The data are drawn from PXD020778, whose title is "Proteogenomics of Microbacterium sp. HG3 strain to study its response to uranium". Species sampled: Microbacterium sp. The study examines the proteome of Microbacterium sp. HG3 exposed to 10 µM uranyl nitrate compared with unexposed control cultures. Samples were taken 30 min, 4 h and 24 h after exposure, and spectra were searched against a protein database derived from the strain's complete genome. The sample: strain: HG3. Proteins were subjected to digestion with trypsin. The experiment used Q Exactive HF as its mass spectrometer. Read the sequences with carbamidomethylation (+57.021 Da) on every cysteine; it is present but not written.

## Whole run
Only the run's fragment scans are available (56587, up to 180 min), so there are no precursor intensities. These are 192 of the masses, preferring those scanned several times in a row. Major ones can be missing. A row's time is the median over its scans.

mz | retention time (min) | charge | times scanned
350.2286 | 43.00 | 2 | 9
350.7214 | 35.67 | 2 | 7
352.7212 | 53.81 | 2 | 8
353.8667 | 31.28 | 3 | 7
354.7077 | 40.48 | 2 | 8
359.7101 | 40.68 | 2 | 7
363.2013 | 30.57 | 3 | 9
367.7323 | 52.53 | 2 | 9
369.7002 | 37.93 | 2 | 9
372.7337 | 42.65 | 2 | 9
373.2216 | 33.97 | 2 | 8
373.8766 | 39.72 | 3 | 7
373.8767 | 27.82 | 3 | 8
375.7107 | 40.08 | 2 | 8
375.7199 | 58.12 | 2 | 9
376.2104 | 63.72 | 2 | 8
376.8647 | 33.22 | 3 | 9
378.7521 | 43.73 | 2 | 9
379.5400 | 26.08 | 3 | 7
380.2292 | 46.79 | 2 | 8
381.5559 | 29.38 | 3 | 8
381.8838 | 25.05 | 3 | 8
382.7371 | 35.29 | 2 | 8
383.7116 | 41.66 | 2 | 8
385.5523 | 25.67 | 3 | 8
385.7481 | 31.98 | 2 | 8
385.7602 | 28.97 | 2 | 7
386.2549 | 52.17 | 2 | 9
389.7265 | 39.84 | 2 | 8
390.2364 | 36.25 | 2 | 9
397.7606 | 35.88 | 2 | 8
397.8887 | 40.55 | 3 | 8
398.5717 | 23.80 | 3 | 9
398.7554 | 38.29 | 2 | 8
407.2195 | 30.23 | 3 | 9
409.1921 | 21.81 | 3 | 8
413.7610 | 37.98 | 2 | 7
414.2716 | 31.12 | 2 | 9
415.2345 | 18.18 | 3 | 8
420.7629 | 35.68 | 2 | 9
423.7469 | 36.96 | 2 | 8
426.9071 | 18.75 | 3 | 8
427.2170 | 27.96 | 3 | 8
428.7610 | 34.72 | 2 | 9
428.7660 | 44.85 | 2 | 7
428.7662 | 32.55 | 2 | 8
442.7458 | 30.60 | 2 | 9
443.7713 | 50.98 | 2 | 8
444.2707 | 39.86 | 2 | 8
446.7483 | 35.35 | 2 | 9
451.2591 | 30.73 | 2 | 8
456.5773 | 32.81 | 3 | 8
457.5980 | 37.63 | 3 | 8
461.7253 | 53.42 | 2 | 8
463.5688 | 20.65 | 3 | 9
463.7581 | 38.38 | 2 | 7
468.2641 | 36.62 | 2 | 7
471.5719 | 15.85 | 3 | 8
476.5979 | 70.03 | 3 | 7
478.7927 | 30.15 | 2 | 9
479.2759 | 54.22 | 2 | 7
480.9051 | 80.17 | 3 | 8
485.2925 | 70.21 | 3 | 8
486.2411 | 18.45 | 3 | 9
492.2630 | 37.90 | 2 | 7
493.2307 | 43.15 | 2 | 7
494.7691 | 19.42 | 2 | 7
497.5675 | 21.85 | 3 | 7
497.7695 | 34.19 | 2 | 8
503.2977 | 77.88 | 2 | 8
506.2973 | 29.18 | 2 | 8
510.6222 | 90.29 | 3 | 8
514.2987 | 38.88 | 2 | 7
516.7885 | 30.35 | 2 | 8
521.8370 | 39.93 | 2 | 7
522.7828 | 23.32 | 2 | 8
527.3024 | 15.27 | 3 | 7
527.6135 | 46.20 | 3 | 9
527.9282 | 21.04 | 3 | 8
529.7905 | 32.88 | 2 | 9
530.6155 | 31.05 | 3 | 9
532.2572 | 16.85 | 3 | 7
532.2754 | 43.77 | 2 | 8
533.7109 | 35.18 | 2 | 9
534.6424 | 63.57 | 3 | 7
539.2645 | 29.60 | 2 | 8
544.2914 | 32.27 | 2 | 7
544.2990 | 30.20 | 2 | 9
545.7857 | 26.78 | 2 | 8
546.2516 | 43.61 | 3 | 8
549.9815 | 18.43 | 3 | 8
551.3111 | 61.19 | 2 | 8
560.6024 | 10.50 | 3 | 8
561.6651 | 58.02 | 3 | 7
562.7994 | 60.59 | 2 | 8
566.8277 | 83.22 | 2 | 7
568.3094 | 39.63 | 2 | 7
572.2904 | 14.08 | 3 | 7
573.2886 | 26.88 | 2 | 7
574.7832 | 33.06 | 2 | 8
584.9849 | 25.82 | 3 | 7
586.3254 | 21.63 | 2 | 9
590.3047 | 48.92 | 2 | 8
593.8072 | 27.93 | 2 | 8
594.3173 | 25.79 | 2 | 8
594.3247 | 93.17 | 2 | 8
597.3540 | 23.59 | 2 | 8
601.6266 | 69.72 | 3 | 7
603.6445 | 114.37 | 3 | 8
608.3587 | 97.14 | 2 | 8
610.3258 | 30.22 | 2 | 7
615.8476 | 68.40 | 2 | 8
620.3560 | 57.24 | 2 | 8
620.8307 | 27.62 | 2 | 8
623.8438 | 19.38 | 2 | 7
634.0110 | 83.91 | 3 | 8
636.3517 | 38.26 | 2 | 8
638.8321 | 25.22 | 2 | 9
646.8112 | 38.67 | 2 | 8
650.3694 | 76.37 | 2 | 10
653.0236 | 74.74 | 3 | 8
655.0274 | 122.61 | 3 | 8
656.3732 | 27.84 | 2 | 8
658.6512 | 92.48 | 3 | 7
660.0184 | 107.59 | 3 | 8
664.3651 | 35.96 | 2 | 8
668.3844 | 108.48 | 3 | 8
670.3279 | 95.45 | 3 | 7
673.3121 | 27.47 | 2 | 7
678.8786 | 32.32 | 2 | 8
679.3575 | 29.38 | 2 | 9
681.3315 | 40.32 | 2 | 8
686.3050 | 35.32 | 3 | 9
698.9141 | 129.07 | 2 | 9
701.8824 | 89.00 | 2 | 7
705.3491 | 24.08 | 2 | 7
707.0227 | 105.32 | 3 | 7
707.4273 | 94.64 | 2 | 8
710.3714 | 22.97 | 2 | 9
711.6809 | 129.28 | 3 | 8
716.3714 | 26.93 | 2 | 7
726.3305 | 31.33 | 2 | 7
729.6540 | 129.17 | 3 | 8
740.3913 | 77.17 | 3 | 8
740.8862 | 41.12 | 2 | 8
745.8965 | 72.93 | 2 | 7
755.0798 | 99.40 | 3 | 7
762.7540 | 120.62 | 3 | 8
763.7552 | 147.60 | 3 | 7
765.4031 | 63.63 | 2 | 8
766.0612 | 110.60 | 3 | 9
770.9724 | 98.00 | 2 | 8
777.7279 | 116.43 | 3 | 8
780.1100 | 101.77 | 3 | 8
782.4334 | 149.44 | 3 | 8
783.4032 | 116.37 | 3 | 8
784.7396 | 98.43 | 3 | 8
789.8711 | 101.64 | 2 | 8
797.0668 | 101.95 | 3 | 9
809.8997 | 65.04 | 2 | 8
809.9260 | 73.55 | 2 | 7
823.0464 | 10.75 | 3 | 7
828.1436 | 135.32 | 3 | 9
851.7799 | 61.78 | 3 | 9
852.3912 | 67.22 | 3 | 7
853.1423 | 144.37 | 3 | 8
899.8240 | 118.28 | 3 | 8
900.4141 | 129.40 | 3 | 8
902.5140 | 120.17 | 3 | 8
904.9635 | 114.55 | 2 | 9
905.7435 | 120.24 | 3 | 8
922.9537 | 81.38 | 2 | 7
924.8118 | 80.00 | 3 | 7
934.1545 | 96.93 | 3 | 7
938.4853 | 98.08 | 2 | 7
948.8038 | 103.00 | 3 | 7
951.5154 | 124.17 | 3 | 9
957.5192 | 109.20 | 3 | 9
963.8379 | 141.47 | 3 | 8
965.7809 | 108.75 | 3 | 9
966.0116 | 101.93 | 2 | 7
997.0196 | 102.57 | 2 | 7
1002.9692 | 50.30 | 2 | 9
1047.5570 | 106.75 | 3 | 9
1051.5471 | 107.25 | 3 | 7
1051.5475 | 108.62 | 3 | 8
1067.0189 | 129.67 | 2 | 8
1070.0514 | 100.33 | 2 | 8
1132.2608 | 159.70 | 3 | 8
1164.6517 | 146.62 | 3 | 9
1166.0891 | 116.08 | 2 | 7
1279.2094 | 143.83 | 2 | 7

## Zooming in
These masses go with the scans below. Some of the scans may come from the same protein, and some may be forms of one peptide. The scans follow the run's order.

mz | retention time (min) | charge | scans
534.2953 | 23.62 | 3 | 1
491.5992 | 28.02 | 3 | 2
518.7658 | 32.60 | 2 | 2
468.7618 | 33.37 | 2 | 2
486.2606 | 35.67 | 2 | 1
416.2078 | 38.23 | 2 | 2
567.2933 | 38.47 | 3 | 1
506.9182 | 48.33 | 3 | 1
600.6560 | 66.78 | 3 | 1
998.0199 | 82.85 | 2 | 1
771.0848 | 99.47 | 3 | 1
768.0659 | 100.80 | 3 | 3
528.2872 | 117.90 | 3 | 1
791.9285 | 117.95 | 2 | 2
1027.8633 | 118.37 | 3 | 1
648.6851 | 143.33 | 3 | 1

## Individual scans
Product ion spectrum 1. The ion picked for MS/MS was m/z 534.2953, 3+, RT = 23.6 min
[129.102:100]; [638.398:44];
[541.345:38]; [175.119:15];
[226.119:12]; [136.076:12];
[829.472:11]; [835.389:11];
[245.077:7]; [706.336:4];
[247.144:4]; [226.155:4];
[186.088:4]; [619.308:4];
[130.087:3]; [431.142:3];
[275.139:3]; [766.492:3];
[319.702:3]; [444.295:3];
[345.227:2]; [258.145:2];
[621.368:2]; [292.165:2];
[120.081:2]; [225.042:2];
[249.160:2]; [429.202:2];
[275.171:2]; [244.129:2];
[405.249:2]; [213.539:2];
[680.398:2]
Shortlist:
1. KYIDEADKPPVAVR: very strong, 99%
From: DNA translocase FtsK (PWF71_09565, A0AAJ5SEI1, Microbacterium maritypicum)
What each peak is: 175.119 y1, 345.227 y3, 444.295 y4, 541.345 y5, 638.398 y6, 319.702 y6^2, 766.492 y7, 292.165 b2, 405.249 b3, 835.389 b7, 621.368 y6-NH3, 275.139 b2-NH3, 226.155 internal KP, 244.129 internal DK, 245.077 internal DE, 431.142 internal DEAD, 136.076 immonium Y

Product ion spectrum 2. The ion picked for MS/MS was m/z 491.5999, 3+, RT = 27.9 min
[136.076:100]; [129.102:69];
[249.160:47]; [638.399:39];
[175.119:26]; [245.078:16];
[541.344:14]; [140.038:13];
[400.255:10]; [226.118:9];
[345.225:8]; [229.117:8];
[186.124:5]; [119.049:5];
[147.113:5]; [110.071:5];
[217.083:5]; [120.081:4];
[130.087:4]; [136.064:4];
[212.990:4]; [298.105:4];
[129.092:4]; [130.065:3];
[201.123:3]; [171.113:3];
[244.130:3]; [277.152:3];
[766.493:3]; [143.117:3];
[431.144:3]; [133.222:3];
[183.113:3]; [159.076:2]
Relative to scan 1, the neutral mass is about 128.09 Da lighter. Shared peaks include scan 1's y1, y3, y5, y6 and y7.
Shortlist:
1. YIDEADKPPVAVR: strong, 90%
From: DNA translocase FtsK (PWF71_09565, A0AAJ5SEI1, Microbacterium maritypicum)
What each peak is: 175.119 y1, 345.225 y3, 541.344 y5, 638.399 y6, 766.493 y7, 277.152 b2, 249.160 a2, 143.117 internal VA-CO, 171.113 internal VA, 201.123 internal ID-CO, 217.083 internal DE-CO, 229.117 internal ID, 244.130 internal DK, 245.078 internal DE, 431.144 internal DEAD, 136.076 immonium Y

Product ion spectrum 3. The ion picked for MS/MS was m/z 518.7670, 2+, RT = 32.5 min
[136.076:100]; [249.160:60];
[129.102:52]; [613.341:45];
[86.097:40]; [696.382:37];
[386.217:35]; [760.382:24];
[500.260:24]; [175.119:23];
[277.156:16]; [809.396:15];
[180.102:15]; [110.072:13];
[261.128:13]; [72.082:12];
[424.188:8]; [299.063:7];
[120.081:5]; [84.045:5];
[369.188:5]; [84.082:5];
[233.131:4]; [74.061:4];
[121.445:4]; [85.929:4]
Shortlist:
1. YLM[Oxidation]LNPNR: very strong, 99%
From: Response regulator transcription factor (NMQ05_13535, A0ACD4B3V8, Microbacterium maritypicum)
What each peak is: 175.119 y1, 386.217 y3, 500.260 y4, 613.341 y5, 760.382 y6, 277.156 b2, 424.188 b3, 369.188 y3-NH3, 696.382 y6-CH4SO, 249.160 a2, 233.131 internal LM[Oxidation]-CO, 261.128 internal LM[Oxidation], 86.097 immonium L/I, 136.076 immonium Y

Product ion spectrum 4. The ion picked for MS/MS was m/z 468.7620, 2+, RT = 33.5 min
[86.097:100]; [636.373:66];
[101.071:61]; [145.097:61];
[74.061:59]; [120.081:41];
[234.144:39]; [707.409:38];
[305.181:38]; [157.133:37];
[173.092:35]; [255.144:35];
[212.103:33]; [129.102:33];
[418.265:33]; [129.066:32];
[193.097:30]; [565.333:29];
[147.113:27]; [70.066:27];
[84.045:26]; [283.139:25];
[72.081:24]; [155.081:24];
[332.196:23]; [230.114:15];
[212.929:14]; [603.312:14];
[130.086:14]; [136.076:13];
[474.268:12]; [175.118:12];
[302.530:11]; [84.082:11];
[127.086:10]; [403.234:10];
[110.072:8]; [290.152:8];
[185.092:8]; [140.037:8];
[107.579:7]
Shortlist:
1. GATAAFLASK: very strong, 99%
From: Enoyl-CoA hydratase (MLI01_12860, A0A4Y4B3Q5, Microbacterium maritypicum)
What each peak is: 147.113 y1, 234.144 y2, 305.181 y3, 418.265 y4, 565.333 y5, 636.373 y6, 707.409 y7, 129.066 b2, 230.114 b3, 129.102 y1-H2O, 130.086 y1-NH3, 212.103 b3-H2O, 283.139 b4-H2O, 101.071 a2, 145.097 internal AT-CO, 155.081 internal AT-H2O, 173.092 internal AT, 290.152 internal AAF, 332.196 internal AFL, 403.234 internal AAFL, 74.061 immonium T, 84.082 immonium K-NH3, 86.097 immonium L/I, 120.081 immonium F

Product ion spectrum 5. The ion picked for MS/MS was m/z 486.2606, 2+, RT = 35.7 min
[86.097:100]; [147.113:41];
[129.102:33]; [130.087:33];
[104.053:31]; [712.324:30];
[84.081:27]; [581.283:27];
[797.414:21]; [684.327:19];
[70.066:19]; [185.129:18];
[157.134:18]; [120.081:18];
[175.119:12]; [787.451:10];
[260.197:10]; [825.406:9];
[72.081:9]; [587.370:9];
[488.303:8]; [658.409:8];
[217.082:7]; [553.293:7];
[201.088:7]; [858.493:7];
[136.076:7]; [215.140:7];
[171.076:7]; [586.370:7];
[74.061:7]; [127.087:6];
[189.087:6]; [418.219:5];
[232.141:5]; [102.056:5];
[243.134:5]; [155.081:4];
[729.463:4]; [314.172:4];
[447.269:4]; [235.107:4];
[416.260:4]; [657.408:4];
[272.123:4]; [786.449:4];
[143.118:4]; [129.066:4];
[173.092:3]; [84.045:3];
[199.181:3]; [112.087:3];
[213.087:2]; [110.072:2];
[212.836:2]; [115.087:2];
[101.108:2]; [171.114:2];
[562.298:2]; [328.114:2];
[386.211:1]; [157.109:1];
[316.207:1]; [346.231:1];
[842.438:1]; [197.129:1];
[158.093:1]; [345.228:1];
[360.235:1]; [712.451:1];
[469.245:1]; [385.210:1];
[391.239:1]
Shortlist:
1. RGFGYMLK: strong, 95%
From: Response regulator transcription factor (NMQ05_13535, A0ACD4B3V8, Microbacterium maritypicum)
What each peak is: 147.113 y1, 260.197 y2, 391.239 y3, 418.219 b4, 581.283 b5, 712.324 b6, 825.406 b7, 129.102 y1-H2O, 130.087 y1-NH3, 684.327 a6, 797.414 a7, 84.081 immonium K-NH3, 86.097 immonium L/I, 101.108 immonium K, 104.053 immonium M, 112.087 immonium R-NH3, 120.081 immonium F, 136.076 immonium Y
Likely co-fragmented peptide: LAEAVAALGR [z=2] - 175.119 y1, 185.129 b2, 232.141 y2, 314.172 b3, 345.228 y3, 385.210 b4, 416.260 y4, 586.370 y6, 657.408 y7, 786.449 y8

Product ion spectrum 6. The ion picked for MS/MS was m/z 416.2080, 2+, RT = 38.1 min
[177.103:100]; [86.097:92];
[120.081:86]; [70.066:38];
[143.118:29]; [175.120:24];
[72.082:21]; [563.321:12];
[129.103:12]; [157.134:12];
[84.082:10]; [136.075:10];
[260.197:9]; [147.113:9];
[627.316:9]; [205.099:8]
Shortlist:
1. GFGYM[Oxidation]LK: strong, 95%
From: Response regulator transcription factor (NMQ05_13535, A0ACD4B3V8, Microbacterium maritypicum)
What each peak is: 147.113 y1, 260.197 y2, 627.316 y5, 205.099 b2, 129.103 y1-H2O, 563.321 y5-CH4SO, 177.103 a2, 84.082 immonium K-NH3, 86.097 immonium L/I, 120.081 immonium F, 136.075 immonium Y

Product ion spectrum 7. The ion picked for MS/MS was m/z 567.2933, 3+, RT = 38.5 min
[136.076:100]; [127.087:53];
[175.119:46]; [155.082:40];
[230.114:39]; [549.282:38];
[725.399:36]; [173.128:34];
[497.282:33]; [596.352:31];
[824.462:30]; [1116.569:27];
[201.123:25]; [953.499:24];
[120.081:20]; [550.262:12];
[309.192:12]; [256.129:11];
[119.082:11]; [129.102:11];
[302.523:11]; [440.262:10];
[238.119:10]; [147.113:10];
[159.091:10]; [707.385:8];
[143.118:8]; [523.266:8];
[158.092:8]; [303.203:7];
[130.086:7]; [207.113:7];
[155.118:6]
Shortlist:
1. GPTVTQYEVEVGHGVK: very strong, 99%
From: DNA translocase FtsK (PWF71_09565, A0AAJ5SEI1, Microbacterium maritypicum)
What each peak is: 147.113 y1, 303.203 y3, 440.262 y4, 497.282 y5, 596.352 y6, 725.399 y7, 824.462 y8, 953.499 y9, 1116.569 y10, 155.082 b2, 256.129 b3, 129.102 y1-H2O, 130.086 y1-NH3, 707.385 y7-H2O, 238.119 b3-H2O, 127.087 a2, 173.128 internal TV-CO, 201.123 internal TV, 230.114 internal TQ, 136.076 immonium Y

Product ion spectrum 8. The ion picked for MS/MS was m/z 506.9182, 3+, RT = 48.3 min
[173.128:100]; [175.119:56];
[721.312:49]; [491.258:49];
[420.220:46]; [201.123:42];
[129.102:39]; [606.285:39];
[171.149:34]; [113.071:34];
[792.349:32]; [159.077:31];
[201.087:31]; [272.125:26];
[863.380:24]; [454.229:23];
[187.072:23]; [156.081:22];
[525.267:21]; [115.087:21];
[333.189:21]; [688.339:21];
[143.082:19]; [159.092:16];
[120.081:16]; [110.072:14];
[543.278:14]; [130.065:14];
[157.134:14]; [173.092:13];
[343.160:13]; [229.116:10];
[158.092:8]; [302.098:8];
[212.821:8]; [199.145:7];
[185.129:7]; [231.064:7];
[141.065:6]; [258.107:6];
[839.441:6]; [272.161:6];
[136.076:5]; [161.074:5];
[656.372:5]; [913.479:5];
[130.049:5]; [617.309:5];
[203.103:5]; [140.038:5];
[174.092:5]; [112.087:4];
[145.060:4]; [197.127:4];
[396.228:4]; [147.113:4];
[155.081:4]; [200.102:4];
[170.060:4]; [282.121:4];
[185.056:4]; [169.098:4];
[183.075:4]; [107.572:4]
Shortlist:
1. SLAEAALAADDASSAR: very strong, 99%
What each peak is: 175.119 y1, 333.189 y3, 420.220 y4, 491.258 y5, 606.285 y6, 721.312 y7, 792.349 y8, 863.380 y9, 201.123 b2, 272.161 b3, 543.278 b6, 158.092 y1-NH3, 454.229 b5-H2O, 525.267 b6-H2O, 173.128 a2, 115.087 internal AA-CO, 141.065 internal AS-H2O, 143.082 internal AA, 157.134 internal LA-CO, 159.077 internal AS, 173.092 internal AE-CO, 183.075 internal AE-H2O, 185.129 internal LA, 187.072 internal AD, 201.087 internal AE, 231.064 internal DD, 258.107 internal AAD, 272.125 internal AEA, 302.098 internal ADD, 343.160 internal AEAA, 112.087 immonium R-NH3

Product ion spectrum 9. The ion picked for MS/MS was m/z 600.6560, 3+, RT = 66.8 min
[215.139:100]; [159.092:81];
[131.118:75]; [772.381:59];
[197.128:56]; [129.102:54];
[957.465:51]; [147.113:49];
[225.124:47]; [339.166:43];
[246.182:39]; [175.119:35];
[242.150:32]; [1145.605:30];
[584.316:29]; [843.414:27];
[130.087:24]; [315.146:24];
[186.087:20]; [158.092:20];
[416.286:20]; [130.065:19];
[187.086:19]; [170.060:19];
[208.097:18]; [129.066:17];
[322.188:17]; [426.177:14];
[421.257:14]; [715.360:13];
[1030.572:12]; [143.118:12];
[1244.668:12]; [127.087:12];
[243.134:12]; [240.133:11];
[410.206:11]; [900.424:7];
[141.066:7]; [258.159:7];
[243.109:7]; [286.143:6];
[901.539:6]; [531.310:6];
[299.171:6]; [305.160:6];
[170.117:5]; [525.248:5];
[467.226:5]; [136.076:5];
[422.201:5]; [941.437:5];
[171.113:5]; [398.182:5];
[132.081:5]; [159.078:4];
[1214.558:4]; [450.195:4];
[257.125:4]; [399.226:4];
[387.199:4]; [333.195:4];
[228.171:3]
Shortlist:
1. LQGAWVDEKEIDAVVK: very strong, 99%
From: DNA translocase FtsK (PWF71_09565, A0AAJ5SEI1, Microbacterium maritypicum)
What each peak is: 147.113 y1, 246.182 y2, 416.286 y4, 531.310 y5, 901.539 y8, 1030.572 y9, 1145.605 y10, 1244.668 y11, 242.150 b2, 299.171 b3, 129.102 y1-H2O, 130.087 y1-NH3, 228.171 y2-H2O, 225.124 b2-NH3, 257.125 internal QGA, 315.146 internal GAW, 399.226 internal IDAV, 159.092 immonium W
Likely co-fragmented peptide: EINAGMYVFR [z=2] - 175.119 y1, 243.134 b2, 322.188 y2, 421.257 y3, 584.316 y4, 715.360 y5, 772.381 y6, 843.414 y7, 957.465 y8

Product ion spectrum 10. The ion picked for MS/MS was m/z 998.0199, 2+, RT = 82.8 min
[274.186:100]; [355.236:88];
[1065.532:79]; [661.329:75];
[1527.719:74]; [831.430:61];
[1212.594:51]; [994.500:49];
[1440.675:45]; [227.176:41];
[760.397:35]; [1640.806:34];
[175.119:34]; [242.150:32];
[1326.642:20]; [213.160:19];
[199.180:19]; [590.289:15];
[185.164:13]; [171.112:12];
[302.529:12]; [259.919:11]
Shortlist:
1. ILQLSNNFAYAVASNDVR: very strong, 99%
From: DNA translocase FtsK (PWF71_09565, A0AAJ5SEI1, Microbacterium maritypicum)
What each peak is: 175.119 y1, 274.186 y2, 590.289 y5, 661.329 y6, 760.397 y7, 831.430 y8, 994.500 y9, 1065.532 y10, 1212.594 y11, 1326.642 y12, 1440.675 y13, 1527.719 y14, 1640.806 y15, 227.176 b2, 355.236 b3, 199.180 a2, 171.112 internal AV, 242.150 internal LQ

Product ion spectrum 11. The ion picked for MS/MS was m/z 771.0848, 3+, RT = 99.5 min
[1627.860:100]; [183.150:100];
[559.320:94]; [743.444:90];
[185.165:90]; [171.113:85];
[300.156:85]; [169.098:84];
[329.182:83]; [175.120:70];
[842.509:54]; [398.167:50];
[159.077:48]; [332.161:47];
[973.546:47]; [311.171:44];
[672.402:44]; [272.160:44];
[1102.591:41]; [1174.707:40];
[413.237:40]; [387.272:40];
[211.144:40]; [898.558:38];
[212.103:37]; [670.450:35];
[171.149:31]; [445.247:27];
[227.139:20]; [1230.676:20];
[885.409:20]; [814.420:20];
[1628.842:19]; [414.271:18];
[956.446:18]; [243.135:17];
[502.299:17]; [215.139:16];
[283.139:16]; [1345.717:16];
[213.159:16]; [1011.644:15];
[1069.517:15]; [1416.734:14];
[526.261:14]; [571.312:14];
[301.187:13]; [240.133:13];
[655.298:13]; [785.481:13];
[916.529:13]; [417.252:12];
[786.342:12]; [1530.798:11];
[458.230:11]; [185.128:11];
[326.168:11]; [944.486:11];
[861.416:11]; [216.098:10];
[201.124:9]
Shortlist:
1. SAIGIEIPNADKEMVALGDVLR: very strong, 99%
From: DNA translocase FtsK (PWF71_09565, A0AAJ5SEI1, Microbacterium maritypicum)
What each peak is: 175.120 y1, 387.272 y3, 502.299 y4, 559.320 y5, 672.402 y6, 743.444 y7, 842.509 y8, 973.546 y9, 1102.591 y10, 1230.676 y11, 1345.717 y12, 1416.734 y13, 1530.798 y14, 1627.860 y15, 814.420 y15^2, 159.077 b2, 272.160 b3, 329.182 b4, 571.312 b6, 413.237 y8-NH3^2, 311.171 b4-H2O, 301.187 a4, 171.113 internal IG, 183.150 internal IP-CO, 185.128 internal AI, 185.165 internal VL-CO, 211.144 internal IP, 212.103 internal PN, 213.159 internal VL, 215.139 internal IE-CO, 243.135 internal IE, 283.139 internal PNA, 300.156 internal GIE, 398.167 internal PNAD, 526.261 internal PNADK

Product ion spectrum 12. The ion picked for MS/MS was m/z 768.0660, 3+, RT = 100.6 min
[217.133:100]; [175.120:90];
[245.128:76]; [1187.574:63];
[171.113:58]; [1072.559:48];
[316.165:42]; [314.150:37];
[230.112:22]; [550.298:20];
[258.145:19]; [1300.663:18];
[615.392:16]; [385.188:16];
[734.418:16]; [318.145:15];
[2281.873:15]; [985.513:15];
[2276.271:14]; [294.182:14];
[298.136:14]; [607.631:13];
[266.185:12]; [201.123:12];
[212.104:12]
Shortlist:
1. IGSPFASLGATLDSGGHALFLDR: strong, 90%
What each peak is: 175.120 y1, 550.298 y4, 734.418 y6, 985.513 y9, 1072.559 y10, 1187.574 y11, 1300.663 y12, 171.113 b2, 258.145 b3, 201.123 internal SL, 212.104 internal GAT-H2O, 217.133 internal PF-CO, 230.112 internal GAT, 245.128 internal PF, 316.165 internal PFA

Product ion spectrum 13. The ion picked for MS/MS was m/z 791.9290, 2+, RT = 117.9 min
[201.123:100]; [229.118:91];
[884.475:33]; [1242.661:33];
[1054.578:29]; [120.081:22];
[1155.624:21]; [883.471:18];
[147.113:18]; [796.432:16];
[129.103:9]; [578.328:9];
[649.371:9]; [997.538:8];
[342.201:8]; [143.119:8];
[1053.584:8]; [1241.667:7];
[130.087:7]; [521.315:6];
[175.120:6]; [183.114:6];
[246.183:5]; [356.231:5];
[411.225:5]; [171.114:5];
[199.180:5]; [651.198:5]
Shortlist:
1. DLLSTGLSFAGFQVK: very strong, 99%
From: Response regulator transcription factor (NMQ05_13535, A0ACD4B3V8, Microbacterium maritypicum)
What each peak is: 147.113 y1, 246.183 y2, 521.315 y4, 578.328 y5, 649.371 y6, 796.432 y7, 883.471 y8, 1053.584 y10, 1241.667 y12, 229.118 b2, 342.201 b3, 129.103 y1-H2O, 130.087 y1-NH3, 356.231 y3-H2O, 411.225 b4-H2O, 201.123 a2, 143.119 internal GL-CO, 171.114 internal GL, 120.081 immonium F

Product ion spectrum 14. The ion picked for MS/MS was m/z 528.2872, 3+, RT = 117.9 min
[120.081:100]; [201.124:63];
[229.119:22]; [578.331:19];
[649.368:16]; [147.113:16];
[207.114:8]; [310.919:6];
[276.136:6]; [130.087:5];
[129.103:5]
Same neutral mass as scan 13, at another charge and at about the same time. Shared peaks include scan 13's b2, y1, y5 and y6.
Shortlist:
1. DLLSTGLSFAGFQVK: strong, 90%
From: Response regulator transcription factor (NMQ05_13535, A0ACD4B3V8, Microbacterium maritypicum)
What each peak is: 147.113 y1, 578.331 y5, 649.368 y6, 229.119 b2, 129.103 y1-H2O, 130.087 y1-NH3, 201.124 a2, 276.136 internal FQ, 120.081 immonium F

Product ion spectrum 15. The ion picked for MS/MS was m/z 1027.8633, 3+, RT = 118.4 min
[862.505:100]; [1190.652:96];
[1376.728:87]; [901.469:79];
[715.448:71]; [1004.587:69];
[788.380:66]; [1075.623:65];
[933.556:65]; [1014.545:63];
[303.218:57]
Shortlist:
1. LPEGYEIVLGNGGSTAFWDAAAFGLIEKR: strong, 90%
What each peak is: 303.218 y2, 715.448 y6, 862.505 y7, 933.556 y8, 1004.587 y9, 1075.623 y10, 1190.652 y11, 1376.728 y12, 901.469 b8, 1014.545 b9

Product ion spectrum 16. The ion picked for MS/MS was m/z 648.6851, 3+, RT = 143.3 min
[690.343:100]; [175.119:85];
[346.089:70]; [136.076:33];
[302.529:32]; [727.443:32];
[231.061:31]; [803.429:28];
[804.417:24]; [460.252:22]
Shortlist:
1. DDDVLGYLGGLVTPLLQR: weak, 60%
From: Enoyl-CoA hydratase (MLI01_12860, A0A4Y4B3Q5, Microbacterium maritypicum), if the peptide is right
What each peak is: 175.119 y1, 727.443 y6, 231.061 b2, 346.089 b3, 136.076 immonium Y

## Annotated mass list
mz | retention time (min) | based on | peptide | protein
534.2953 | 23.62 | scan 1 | KYIDEADKPPVAVR | DNA translocase FtsK (A0AAJ5SEI1)
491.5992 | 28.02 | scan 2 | YIDEADKPPVAVR | DNA translocase FtsK (A0AAJ5SEI1)
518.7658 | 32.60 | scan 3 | YLM[Oxidation]LNPNR | Response regulator transcription factor (A0ACD4B3V8)
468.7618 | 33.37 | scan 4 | GATAAFLASK | Enoyl-CoA hydratase (A0A4Y4B3Q5)
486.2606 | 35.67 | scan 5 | RGFGYMLK | Response regulator transcription factor (A0ACD4B3V8)
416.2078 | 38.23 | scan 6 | GFGYM[Oxidation]LK | Response regulator transcription factor (A0ACD4B3V8)
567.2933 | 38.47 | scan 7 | GPTVTQYEVEVGHGVK | DNA translocase FtsK (A0AAJ5SEI1)
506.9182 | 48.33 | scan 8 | SLAEAALAADDASSAR | -
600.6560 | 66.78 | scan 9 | LQGAWVDEKEIDAVVK | DNA translocase FtsK (A0AAJ5SEI1)
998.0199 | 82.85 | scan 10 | ILQLSNNFAYAVASNDVR | DNA translocase FtsK (A0AAJ5SEI1)
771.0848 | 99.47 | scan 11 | SAIGIEIPNADKEMVALGDVLR | DNA translocase FtsK (A0AAJ5SEI1)
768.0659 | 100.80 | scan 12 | IGSPFASLGATLDSGGHALFLDR | -
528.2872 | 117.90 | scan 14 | DLLSTGLSFAGFQVK | Response regulator transcription factor (A0ACD4B3V8)
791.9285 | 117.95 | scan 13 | DLLSTGLSFAGFQVK | Response regulator transcription factor (A0ACD4B3V8)
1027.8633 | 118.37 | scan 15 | LPEGYEIVLGNGGSTAFWDAAAFGLIEKR | -
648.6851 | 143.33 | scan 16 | DDDVLGYLGGLVTPLLQR (uncertain) | Enoyl-CoA hydratase (A0A4Y4B3Q5), if the peptide is right

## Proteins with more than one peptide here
- Scans 1, 2, 7, 9, 10 and 11: 6 peptides of DNA translocase FtsK (PWF71_09565, A0AAJ5SEI1, Microbacterium maritypicum). These scans cover residues 39-52, 420-435, 439-456, 465-486 and 737-752 of its 911 residues.
- Scans 3, 5, 6, 13 and 14: 4 peptides of Response regulator transcription factor (NMQ05_13535, A0ACD4B3V8, Microbacterium maritypicum). These scans cover residues 17-31, 164-171 and 218-225 of its 230 residues.